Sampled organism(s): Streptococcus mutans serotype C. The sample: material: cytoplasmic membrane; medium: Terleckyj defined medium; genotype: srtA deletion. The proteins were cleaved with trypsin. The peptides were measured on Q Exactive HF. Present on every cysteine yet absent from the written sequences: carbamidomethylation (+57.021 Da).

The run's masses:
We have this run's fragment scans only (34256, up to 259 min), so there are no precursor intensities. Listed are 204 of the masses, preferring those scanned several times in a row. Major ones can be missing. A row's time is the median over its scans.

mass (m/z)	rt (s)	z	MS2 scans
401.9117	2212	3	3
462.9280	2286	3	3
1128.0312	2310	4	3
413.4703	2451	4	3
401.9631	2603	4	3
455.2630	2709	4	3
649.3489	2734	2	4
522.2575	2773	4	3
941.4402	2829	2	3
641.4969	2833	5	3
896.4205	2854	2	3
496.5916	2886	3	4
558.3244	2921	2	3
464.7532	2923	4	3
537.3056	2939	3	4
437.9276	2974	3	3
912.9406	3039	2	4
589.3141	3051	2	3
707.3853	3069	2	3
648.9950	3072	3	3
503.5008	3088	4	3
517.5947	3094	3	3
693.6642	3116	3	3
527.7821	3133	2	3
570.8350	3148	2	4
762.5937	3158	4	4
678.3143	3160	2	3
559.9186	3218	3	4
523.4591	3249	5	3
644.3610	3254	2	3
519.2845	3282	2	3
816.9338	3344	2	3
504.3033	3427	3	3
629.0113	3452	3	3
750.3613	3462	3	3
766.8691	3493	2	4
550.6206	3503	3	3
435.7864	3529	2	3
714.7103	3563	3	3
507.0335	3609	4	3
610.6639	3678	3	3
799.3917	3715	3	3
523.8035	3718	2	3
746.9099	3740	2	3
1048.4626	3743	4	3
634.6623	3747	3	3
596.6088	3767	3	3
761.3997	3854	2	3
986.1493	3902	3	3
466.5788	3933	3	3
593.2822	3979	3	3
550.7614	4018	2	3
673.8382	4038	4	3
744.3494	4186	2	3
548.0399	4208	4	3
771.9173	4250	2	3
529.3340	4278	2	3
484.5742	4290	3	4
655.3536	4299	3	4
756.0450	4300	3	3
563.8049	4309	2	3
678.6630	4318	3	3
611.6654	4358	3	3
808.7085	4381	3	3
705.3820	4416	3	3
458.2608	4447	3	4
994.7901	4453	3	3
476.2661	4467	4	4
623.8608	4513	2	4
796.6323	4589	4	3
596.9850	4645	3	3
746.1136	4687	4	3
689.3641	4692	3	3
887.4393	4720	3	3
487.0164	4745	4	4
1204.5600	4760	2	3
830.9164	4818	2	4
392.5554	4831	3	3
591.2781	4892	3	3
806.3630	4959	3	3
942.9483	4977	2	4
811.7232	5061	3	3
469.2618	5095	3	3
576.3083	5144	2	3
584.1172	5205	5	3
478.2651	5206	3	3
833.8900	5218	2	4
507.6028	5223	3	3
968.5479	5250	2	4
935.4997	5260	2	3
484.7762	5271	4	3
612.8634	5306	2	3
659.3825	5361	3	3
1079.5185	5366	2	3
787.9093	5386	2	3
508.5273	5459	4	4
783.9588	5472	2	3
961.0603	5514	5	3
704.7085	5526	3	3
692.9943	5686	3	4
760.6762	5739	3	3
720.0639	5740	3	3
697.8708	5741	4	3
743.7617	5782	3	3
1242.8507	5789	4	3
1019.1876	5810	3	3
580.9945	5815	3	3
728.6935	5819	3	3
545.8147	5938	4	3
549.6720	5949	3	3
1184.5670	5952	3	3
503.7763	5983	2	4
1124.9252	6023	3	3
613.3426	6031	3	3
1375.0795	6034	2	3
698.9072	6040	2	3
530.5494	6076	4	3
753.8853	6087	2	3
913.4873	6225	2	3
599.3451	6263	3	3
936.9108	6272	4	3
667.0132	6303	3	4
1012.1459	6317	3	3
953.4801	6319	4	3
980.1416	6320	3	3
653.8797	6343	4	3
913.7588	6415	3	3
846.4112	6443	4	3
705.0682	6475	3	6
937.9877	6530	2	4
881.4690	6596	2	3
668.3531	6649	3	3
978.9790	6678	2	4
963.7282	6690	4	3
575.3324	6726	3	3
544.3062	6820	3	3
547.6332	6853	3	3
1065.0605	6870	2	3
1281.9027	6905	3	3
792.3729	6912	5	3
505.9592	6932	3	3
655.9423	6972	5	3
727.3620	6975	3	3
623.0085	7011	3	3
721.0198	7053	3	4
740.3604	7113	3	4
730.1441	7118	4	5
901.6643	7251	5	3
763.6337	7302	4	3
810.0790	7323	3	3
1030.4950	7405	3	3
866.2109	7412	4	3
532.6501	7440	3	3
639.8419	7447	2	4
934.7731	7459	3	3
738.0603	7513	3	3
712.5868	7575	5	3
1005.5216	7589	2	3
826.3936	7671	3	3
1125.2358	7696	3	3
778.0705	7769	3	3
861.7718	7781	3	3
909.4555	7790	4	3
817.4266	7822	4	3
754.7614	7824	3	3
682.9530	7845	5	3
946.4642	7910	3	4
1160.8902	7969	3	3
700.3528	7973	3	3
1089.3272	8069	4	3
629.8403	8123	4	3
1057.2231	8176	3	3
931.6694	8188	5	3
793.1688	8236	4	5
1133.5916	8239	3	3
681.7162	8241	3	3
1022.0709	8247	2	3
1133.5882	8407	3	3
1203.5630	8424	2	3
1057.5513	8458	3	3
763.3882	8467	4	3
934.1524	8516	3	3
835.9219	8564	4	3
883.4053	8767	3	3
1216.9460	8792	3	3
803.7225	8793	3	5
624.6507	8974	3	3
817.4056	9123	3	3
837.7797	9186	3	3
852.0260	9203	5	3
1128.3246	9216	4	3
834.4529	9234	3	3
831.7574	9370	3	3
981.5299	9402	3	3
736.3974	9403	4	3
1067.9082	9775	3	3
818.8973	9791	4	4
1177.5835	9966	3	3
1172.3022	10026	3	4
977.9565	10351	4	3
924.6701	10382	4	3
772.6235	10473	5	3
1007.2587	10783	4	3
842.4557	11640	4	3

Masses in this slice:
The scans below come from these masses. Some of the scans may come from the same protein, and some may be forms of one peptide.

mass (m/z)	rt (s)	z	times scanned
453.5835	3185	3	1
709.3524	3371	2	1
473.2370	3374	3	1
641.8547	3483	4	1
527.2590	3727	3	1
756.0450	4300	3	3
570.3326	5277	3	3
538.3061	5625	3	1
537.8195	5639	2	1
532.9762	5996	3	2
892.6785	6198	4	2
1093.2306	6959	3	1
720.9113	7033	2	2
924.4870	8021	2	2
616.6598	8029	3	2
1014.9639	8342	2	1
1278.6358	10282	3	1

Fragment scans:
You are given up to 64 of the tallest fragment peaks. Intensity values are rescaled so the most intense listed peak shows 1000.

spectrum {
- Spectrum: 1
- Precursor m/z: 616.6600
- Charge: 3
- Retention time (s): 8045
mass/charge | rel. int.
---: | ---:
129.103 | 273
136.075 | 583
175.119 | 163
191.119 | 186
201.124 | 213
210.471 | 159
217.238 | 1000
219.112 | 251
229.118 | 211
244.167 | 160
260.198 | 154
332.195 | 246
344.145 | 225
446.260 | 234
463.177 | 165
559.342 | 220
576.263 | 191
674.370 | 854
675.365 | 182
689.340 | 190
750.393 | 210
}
First choice: FALLDEIDSGLDIDALK
Est. probability: 0.90
From: Fe-S cluster assembly ATPase SufC (sufC, A0AAX1K0V3)
Fragment matches: 129.103 y1-H2O, 191.119 a2, 219.112 b2, 260.198 y2, 332.195 b3, 344.145 int. DID, 446.260 y4, 559.342 y5, 674.370 y6

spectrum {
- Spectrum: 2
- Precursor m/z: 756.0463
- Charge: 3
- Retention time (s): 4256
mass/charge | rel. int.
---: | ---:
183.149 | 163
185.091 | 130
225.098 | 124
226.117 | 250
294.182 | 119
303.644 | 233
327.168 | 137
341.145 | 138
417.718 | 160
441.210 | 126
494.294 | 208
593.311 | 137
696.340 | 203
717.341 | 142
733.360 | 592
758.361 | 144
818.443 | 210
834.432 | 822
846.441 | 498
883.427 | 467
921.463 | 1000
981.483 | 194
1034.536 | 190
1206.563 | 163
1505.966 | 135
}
First choice: VRDYAQIMGDGLIDDKITDK
Est. probability: 0.60
Next best: anything else (0.40)
From: Holliday junction branch migration complex subunit RuvB (ruvB, Q8DWI4), if the peptide is right
Fragment matches: 417.718 y7 2+, 733.360 b6, 834.432 y7, 846.441 b7, 1206.563 b11

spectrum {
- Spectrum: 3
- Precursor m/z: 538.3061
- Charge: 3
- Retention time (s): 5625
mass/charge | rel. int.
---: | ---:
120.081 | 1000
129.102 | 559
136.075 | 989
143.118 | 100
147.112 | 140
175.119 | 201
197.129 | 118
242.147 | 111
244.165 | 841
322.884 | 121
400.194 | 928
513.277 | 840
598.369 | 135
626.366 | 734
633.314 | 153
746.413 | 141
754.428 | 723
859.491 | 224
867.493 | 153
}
First choice: RNEILQLLM[Oxidation]LEPK
Est. probability: 0.99
From: Fe-S cluster assembly ATPase SufC (sufC, A0AAX1K0V3)
Fragment matches: 129.102 y1-H2O, 147.112 y1, 242.147 int. LQ, 244.165 y2, 400.194 b3, 513.277 b4, 598.369 y10-H2O 2+, 626.366 b5, 746.413 y6, 754.428 b6, 859.491 y7, 867.493 b7

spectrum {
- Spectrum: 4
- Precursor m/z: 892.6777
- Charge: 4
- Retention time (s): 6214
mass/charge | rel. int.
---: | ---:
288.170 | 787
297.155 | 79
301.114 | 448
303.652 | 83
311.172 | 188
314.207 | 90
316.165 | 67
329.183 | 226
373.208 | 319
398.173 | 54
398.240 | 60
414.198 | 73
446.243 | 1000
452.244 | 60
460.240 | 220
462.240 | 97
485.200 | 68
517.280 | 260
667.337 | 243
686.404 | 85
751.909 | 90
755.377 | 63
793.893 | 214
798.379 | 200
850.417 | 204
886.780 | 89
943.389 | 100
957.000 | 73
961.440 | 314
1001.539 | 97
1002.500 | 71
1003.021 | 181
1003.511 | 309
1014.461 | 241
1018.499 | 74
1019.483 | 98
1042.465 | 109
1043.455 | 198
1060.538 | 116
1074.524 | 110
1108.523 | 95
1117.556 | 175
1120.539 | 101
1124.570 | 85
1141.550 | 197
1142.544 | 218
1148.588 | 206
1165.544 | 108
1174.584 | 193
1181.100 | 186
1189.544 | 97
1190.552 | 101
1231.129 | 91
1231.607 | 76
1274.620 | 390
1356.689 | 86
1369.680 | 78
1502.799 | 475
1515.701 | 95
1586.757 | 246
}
First choice: DGQIIEQGNHQSLLADKGFYYDLYMSQFSAK at M+1
Est. probability: 0.60
Next best: DGQIIEQGN[Deamidated]HQSLLADKGFYYDLYMSQFSAK (0.20); DGQIIEQGNHQ[Deamidated]SLLADKGFYYDLYMSQFSAK (0.05); DGQIIEQ[Deamidated]GNHQSLLADKGFYYDLYMSQFSAK (0.05)
Either deamidation, or the instrument picked a heavier isotope.
From: ABC transporter ATP-binding protein (IGS65_003640, A0AAX1K461)
Fragment matches for the first candidate: 301.114 b3, 414.198 b4, 452.244 y4, 667.337 y6, 793.893 b15-H2O 2+, 798.379 y7, 961.440 y8, 1074.524 y9, 1165.544 y20-NH3 2+, 1189.544 y10, 1190.552 y10 iso1, 1515.701 y12

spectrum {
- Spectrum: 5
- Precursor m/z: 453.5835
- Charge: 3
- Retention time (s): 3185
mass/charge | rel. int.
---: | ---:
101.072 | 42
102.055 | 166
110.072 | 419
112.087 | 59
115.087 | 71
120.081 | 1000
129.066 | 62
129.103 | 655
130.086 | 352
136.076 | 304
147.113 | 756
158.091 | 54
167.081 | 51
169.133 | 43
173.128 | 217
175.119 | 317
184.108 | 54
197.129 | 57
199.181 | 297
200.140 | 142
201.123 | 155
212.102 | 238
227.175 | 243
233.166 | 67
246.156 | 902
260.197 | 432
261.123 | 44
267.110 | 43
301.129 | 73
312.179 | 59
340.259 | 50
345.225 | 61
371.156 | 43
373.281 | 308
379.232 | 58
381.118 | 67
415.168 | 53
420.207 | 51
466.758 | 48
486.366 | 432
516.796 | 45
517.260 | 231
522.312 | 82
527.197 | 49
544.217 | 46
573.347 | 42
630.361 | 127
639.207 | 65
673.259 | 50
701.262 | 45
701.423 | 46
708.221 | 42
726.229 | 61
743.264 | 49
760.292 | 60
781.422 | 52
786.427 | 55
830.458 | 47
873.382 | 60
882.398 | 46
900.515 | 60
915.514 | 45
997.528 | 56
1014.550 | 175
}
First choice: NYHEESLLLIK
Est. probability: 0.99
From: Gfo/Idh/MocA family oxidoreductase (IGS65_001655, A0AAX1K433)
Fragment matches: 102.055 imm(E), 110.072 imm(H), 129.103 y1-H2O, 130.086 y1-NH3, 136.076 imm(Y), 147.113 y1, 260.197 y2, 340.259 int. LLL, 373.281 y3, 415.168 b3, 486.366 y4, 544.217 b4, 673.259 b5, 743.264 b6-NH3, 760.292 b6, 873.382 b7

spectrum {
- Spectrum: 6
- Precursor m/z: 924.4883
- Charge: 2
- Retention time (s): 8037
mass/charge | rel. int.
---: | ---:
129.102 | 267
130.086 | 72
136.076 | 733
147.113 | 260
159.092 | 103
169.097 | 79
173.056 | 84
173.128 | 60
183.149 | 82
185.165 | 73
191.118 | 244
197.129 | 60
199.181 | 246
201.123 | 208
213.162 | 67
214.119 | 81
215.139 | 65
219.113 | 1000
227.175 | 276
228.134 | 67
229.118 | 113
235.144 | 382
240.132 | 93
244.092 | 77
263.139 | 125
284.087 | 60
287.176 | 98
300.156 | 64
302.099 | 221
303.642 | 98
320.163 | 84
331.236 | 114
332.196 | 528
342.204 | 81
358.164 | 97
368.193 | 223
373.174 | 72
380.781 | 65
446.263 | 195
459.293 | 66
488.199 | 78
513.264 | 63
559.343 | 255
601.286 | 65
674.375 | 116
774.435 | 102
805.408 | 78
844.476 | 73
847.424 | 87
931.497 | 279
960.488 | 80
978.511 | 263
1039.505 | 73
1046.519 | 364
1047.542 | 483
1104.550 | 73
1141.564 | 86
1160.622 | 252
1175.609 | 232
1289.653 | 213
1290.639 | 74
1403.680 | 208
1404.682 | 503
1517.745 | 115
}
The same neutral mass as scan 1, in a different charge state and at about the same time. Recurring here: that scan's b2, b3, y4, y5 and y6.
First choice: FALLDEIDSGLDIDALK
Est. probability: 0.99
From: Fe-S cluster assembly ATPase SufC (sufC, A0AAX1K0V3)
Fragment matches: 129.102 y1-H2O, 130.086 y1-NH3, 147.113 y1, 191.118 a2, 219.113 b2, 300.156 int. IDA, 331.236 y3, 332.196 b3, 342.204 int. LLD, 373.174 int. IDSG, 446.263 y4, 559.343 y5, 674.375 y6, 844.476 y8, 931.497 y9, 1046.519 y10, 1403.680 y13, 1517.745 b14

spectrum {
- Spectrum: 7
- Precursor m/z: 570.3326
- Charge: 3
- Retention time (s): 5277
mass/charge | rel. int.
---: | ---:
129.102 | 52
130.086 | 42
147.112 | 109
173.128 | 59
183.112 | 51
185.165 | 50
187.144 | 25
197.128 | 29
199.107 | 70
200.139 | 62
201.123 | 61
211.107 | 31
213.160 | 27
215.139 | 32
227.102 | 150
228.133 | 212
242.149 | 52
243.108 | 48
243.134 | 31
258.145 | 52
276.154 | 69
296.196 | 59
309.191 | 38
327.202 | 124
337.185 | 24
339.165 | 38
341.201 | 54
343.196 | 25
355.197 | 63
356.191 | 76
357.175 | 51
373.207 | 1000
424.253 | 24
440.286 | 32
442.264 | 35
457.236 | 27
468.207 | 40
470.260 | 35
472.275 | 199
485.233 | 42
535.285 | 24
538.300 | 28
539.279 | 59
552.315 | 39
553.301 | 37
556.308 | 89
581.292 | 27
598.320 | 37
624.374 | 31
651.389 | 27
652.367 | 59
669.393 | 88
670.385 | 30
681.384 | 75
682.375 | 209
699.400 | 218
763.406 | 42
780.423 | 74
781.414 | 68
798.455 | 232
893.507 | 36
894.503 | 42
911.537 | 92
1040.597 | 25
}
First choice: no confident match

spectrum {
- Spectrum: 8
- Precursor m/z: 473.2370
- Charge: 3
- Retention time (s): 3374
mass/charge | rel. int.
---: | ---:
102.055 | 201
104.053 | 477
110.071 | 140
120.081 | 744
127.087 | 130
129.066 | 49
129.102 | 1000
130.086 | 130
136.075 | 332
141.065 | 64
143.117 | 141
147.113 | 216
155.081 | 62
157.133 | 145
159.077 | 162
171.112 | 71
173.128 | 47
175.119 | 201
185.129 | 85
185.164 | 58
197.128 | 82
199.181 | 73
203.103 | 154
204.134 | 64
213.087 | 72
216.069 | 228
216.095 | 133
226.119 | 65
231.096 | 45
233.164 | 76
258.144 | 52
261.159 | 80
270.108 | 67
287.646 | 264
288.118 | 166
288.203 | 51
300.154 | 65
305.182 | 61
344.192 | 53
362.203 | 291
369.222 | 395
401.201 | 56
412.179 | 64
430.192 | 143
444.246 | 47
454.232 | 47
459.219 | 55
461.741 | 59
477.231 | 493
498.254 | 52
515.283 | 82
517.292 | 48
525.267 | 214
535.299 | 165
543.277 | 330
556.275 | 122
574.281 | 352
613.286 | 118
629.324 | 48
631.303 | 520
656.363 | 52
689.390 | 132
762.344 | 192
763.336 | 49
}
First choice: TGEIAAIMGPN[Deamidated]GTGK
Est. probability: 0.99
From: Fe-S cluster assembly ATPase SufC (sufC, A0AAX1K0V3)
Fragment matches: 102.055 imm(E), 104.053 imm(M), 127.087 int. GP-CO, 129.102 y1-H2O, 130.086 y1-NH3, 141.065 b2-H2O, 147.113 y1, 155.081 int. GP, 157.133 int. IA-CO, 159.077 b2, 185.129 int. IA, 204.134 y2, 213.087 int. PN[Deamidated], 270.108 b3-H2O, 287.646 y6 2+, 288.118 b3, 300.154 int. GEI, 305.182 y3, 344.192 y4-H2O, 362.203 y4, 401.201 b4, 454.232 b5-H2O, 459.219 y5-H2O, 477.231 y5, 515.283 a6, 525.267 b6-H2O, 543.277 b6, 556.275 y6-H2O, 574.281 y6, 613.286 y7-H2O, 631.303 y7, 656.363 b7, 762.344 y8

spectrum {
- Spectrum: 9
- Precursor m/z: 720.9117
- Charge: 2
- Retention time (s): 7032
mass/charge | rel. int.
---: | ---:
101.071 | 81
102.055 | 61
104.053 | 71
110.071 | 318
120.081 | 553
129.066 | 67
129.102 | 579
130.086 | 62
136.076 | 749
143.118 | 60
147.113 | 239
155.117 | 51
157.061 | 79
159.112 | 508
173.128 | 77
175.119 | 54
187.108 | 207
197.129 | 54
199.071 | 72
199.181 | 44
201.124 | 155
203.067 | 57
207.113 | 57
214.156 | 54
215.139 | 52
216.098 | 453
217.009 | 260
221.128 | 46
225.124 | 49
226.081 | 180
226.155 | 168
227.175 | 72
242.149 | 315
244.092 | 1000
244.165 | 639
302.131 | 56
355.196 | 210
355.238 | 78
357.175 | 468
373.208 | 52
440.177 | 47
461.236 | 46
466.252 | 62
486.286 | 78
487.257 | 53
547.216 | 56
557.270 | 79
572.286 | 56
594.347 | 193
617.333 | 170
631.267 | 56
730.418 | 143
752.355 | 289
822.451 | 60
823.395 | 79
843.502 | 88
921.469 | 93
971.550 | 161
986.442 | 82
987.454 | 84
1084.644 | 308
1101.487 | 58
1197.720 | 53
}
First choice: NEILQLLMLEPK
Est. probability: 0.99
From: Fe-S cluster assembly ATPase SufC (sufC, A0AAX1K0V3)
Fragment matches: 101.071 imm(Q), 102.055 imm(E), 104.053 imm(M), 129.102 y1-H2O, 130.086 y1-NH3, 147.113 y1, 199.181 int. IL-CO, 214.156 int. LQ-CO, 216.098 a2, 226.081 b2-H2O, 226.155 y2-H2O, 227.175 int. IL, 242.149 int. LQ, 244.092 b2, 244.165 y2, 355.196 y3-H2O, 357.175 b3, 373.208 y3, 486.286 y4, 487.257 int. LMLE, 617.333 y5, 730.418 y6, 843.502 y7, 971.550 y8, 1084.644 y9, 1197.720 y10

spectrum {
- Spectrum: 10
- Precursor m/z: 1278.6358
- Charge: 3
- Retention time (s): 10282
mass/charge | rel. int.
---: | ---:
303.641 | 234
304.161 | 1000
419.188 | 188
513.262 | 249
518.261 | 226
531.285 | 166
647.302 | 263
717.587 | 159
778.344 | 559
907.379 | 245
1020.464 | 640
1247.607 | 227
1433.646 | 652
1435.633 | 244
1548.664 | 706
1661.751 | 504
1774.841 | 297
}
First choice: STLSAAIMGNPIFEVTQGEILLDGENILEMEVDER
Est. probability: 0.90
From: Fe-S cluster assembly ATPase SufC (sufC, A0AAX1K0V3)
Fragment matches: 304.161 y2, 419.188 y3, 513.262 b6-H2O, 518.261 y4, 531.285 b6, 647.302 y5, 778.344 y6, 907.379 y7, 1020.464 y8, 1247.607 y10, 1433.646 y12, 1548.664 y13, 1661.751 y14, 1774.841 y15

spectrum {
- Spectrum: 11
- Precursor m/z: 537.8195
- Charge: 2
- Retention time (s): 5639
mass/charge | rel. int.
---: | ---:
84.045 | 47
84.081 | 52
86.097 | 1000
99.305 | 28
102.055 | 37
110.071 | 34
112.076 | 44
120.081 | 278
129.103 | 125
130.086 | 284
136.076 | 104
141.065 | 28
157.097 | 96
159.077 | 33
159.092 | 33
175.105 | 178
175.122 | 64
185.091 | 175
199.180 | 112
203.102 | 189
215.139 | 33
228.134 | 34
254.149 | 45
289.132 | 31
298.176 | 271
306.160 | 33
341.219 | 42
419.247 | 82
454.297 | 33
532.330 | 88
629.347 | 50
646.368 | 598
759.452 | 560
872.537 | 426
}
First choice: TTLINLLMR
Est. probability: 0.99
From: ABC transporter ATP-binding protein (IGS65_003640, A0AAX1K461)
Fragment matches: 86.097 imm(L/I), 175.105 a2, 175.122 y1, 185.091 b2-H2O, 203.102 b2, 215.139 int. TL, 228.134 int. IN, 289.132 y2-NH3, 298.176 b3-H2O, 306.160 y2, 341.219 int. LIN, 419.247 y3, 532.330 y4, 629.347 y5-NH3, 646.368 y5, 759.452 y6, 872.537 y7

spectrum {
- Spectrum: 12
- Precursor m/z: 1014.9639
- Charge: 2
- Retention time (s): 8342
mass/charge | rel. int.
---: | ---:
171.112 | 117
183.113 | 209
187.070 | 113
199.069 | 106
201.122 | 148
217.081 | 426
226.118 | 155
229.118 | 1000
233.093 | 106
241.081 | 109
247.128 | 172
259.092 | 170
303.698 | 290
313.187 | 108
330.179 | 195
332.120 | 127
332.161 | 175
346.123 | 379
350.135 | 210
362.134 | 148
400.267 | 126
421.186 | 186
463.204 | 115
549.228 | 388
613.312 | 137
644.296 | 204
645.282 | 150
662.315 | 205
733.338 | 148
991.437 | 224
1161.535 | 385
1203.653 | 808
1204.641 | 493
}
First choice: EGYAQIAEELGLEYSEEV
Est. probability: 0.99
From: Fe-S cluster assembly ATPase SufC (sufC, A0AAX1K0V3)
Fragment matches: 171.112 int. LG, 187.070 b2, 199.069 int. SE-H2O, 217.081 int. SE, 229.118 y2-H2O, 241.081 int. EE-H2O, 247.128 y2, 259.092 int. EE, 313.187 int. AQI, 332.120 b3-H2O, 346.123 int. SEE, 350.135 b3, 463.204 y4, 549.228 b5, 644.296 b6-H2O, 645.282 b6-NH3, 662.315 b6, 733.338 b7, 991.437 b9, 1161.535 b11

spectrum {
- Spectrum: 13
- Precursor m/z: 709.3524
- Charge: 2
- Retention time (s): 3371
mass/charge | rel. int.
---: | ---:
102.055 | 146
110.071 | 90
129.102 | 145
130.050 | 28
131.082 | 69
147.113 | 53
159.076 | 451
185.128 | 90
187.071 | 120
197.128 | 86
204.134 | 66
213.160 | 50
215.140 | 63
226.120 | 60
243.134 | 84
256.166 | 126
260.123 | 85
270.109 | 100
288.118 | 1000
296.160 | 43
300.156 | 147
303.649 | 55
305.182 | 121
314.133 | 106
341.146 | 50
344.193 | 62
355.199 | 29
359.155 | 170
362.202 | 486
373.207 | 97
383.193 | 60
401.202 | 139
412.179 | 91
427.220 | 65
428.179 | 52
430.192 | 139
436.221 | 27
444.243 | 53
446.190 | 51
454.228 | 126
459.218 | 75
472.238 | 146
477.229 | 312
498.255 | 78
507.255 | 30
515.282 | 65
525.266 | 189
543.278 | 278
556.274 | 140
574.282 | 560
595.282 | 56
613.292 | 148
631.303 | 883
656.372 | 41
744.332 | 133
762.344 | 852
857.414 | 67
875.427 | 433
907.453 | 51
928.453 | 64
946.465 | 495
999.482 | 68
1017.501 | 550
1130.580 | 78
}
Same neutral mass as scan 8, at another charge and at about the same time. Recurring here: scan 8's y1, y2, y3, y4, y5, y6, y7 and y8.
First choice: TGEIAAIMGPN[Deamidated]GTGK
Est. probability: 0.99
From: Fe-S cluster assembly ATPase SufC (sufC, A0AAX1K0V3)
Fragment matches: 102.055 imm(E), 129.102 y1-H2O, 131.082 a2, 147.113 y1, 159.076 b2, 185.128 int. IA, 187.071 int. GE, 204.134 y2, 215.140 int. EI-CO, 243.134 int. EI, 256.166 int. IAA, 260.123 a3, 270.109 b3-H2O, 288.118 b3, 300.156 int. GEI, 305.182 y3, 344.193 y4-H2O, 362.202 y4, 373.207 a4, 383.193 b4-H2O, 401.202 b4, 428.179 int. PN[Deamidated]GTG, 444.243 a5, 454.228 b5-H2O, 459.218 y5-H2O, 472.238 b5, 477.229 y5, 515.282 a6, 525.266 b6-H2O, 543.278 b6, 556.274 y6-H2O, 574.282 y6, 613.292 y7-H2O, 631.303 y7, 744.332 y8-H2O, 762.344 y8, 857.414 y9-H2O, 875.427 y9, 928.453 y10-H2O, 946.465 y10, 999.482 y11-H2O, 1017.501 y11, 1130.580 y12

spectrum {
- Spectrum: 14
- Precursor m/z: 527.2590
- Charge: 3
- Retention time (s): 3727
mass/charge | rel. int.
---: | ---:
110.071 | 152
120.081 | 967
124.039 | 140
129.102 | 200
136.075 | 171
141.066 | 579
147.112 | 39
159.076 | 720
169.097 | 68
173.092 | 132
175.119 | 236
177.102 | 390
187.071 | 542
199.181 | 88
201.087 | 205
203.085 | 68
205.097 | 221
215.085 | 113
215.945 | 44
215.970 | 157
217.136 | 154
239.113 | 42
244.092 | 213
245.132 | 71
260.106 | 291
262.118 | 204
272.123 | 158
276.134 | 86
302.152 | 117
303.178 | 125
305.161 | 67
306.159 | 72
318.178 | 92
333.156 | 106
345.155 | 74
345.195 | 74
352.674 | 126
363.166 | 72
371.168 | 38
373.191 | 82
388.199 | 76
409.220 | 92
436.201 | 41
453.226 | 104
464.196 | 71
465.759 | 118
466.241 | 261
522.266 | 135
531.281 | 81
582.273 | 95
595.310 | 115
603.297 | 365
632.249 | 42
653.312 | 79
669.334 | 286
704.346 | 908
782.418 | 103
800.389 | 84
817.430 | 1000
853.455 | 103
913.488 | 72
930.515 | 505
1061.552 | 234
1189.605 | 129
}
First choice: GEGFGAMIITHYQR
Est. probability: 0.99
From: Fe-S cluster assembly ATPase SufC (sufC, A0AAX1K0V3)
Fragment matches: 110.071 imm(H), 120.081 imm(F), 136.075 imm(Y), 159.076 a2, 175.119 y1, 177.102 int. GF-CO, 187.071 b2, 203.085 int. AM, 205.097 int. GF, 217.136 int. MI-CO, 239.113 int. TH, 244.092 b3, 245.132 int. MI, 260.106 int. GAM, 262.118 int. GFG, 276.134 int. FGA, 302.152 y4 2+, 303.178 y2, 333.156 int. GFGA, 352.674 y5 2+, 373.191 int. GAMI, 409.220 y6 2+, 465.759 y7 2+, 466.241 y3, 531.281 y8 2+, 595.310 y10 2+, 603.297 y4, 632.249 b7-H2O, 704.346 y5, 817.430 y6, 913.488 y7-NH3, 930.515 y7, 1061.552 y8, 1189.605 y10

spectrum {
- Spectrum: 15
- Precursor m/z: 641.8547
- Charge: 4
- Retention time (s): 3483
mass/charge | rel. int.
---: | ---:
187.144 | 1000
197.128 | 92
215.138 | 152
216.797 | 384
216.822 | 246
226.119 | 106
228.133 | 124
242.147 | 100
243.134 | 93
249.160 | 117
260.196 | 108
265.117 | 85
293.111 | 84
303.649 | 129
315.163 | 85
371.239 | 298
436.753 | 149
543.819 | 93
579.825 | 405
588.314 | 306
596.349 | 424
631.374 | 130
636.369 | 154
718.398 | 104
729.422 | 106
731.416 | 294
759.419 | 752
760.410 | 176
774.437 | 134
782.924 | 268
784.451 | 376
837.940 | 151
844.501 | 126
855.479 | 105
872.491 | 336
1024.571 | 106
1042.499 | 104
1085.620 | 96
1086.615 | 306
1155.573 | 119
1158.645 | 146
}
First choice: TLRPQYLQEYIGQDKVKDQLK at M+1
Est. probability: 0.90
From: Holliday junction branch migration complex subunit RuvB (ruvB, Q8DWI4)
Fragment matches: 187.144 a2, 197.128 b2-H2O, 215.138 b2, 226.119 int. PQ, 242.147 int. LQ, 260.196 y2, 265.117 int. EY-CO, 293.111 int. EY, 371.239 b3, 436.753 b7 2+, 579.825 y10 2+, 596.349 b5, 631.374 y5, 636.369 y11 2+, 731.416 a6, 759.419 b6, 837.940 y14-NH3 2+, 844.501 a7, 872.491 b7, 1158.645 y10

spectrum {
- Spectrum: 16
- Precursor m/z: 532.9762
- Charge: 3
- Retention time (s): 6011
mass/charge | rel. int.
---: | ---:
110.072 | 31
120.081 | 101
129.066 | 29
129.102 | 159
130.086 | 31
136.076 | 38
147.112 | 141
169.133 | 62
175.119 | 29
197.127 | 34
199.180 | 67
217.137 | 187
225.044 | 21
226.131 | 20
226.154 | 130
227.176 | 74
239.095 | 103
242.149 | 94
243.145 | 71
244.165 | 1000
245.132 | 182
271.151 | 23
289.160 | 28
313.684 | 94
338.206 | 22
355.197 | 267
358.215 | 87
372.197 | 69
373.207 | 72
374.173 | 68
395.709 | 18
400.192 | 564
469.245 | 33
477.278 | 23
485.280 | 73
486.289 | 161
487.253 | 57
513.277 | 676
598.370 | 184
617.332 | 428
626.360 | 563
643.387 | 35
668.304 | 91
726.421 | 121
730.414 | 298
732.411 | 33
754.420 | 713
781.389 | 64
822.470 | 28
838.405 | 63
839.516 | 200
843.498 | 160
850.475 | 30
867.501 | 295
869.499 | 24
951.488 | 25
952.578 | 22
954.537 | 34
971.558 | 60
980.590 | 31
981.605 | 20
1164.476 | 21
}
Relative to scan 3, the neutral mass is about 15.99 Da lighter. Recurring here: scan 3's b3, b4, b5, b6, b7, y1 and y2. Moved by the same mass: that scan's y6 to 730.414, y7 to 843.498.
First choice: RNEILQLLMLEPK
Est. probability: 0.99
From: Fe-S cluster assembly ATPase SufC (sufC, A0AAX1K0V3)
Fragment matches: 129.102 y1-H2O, 130.086 y1-NH3, 147.112 y1, 199.180 int. IL-CO, 217.137 int. LM-CO, 226.154 y2-H2O, 227.176 int. IL, 242.149 int. LQ, 244.165 y2, 245.132 int. LM, 271.151 b2, 313.684 b5 2+, 355.197 y3-H2O, 358.215 int. LLM, 372.197 a3, 373.207 y3, 374.173 int. MLE, 400.192 b3, 477.278 y8-H2O 2+, 485.280 a4, 486.289 y4, 513.277 b4, 598.370 a5, 617.332 y5, 626.360 b5, 726.421 a6, 730.414 y6, 754.420 b6, 843.498 y7, 850.475 b7-NH3, 867.501 b7, 954.537 y8-NH3, 971.558 y8, 980.590 b8

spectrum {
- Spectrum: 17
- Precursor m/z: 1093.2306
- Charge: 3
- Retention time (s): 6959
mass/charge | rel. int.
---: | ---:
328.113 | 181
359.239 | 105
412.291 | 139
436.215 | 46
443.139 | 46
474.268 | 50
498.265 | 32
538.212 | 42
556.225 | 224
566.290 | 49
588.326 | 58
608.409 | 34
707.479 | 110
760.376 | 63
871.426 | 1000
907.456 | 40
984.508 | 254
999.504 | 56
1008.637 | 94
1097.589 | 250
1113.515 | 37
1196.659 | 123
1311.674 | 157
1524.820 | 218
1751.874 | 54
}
First choice: unknown
Several fragments fit a peptide of similar m/z: KLGIPVVAMVDTNADPDDIDVIIPANDDAIR (3+), giving 359.239 y3, 412.291 b4, 474.268 y4, 608.409 b6, 707.479 b7, 871.426 y8, 984.508 y9, 1097.589 y10, 1196.659 y11, 1751.874 y16

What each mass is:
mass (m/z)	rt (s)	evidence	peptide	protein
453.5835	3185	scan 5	NYHEESLLLIK	Gfo/Idh/MocA family oxidoreductase (A0AAX1K433)
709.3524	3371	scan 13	TGEIAAIMGPN[Deamidated]GTGK	sufC
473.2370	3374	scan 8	TGEIAAIMGPN[Deamidated]GTGK	sufC
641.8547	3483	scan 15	TLRPQYLQEYIGQDKVKDQLK at M+1	ruvB
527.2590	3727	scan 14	GEGFGAMIITHYQR	sufC
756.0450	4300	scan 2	VRDYAQIMGDGLIDDKITDK (uncertain)	ruvB, if the peptide is right
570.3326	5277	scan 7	unassigned	-
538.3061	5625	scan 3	RNEILQLLM[Oxidation]LEPK	sufC
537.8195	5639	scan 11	TTLINLLMR	ABC transporter ATP-binding protein (A0AAX1K461)
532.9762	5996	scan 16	RNEILQLLMLEPK	sufC
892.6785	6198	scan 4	DGQIIEQGNHQSLLADKGFYYDLYMSQFSAK at M+1 (uncertain)	ABC transporter ATP-binding protein (A0AAX1K461)
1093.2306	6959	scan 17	unassigned	-
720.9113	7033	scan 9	NEILQLLMLEPK	sufC
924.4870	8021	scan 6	FALLDEIDSGLDIDALK	sufC
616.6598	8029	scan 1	FALLDEIDSGLDIDALK	sufC
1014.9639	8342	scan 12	EGYAQIAEELGLEYSEEV	sufC
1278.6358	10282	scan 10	STLSAAIMGNPIFEVTQGEILLDGENILEMEVDER	sufC

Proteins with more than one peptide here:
- Scans 1, 3, 6, 8, 9, 10, 12, 13, 14 and 16: 7 peptides of Fe-S cluster assembly ATPase SufC (sufC, A0AAX1K0V3). These scans cover residues 28-77, 153-182, 193-206 and 239-256 of its 256 residues.
- Scans 4 and 11: 2 peptides of ABC transporter ATP-binding protein (IGS65_003640, A0AAX1K461). These scans cover residues 389-397 and 558-588 of its 590 residues.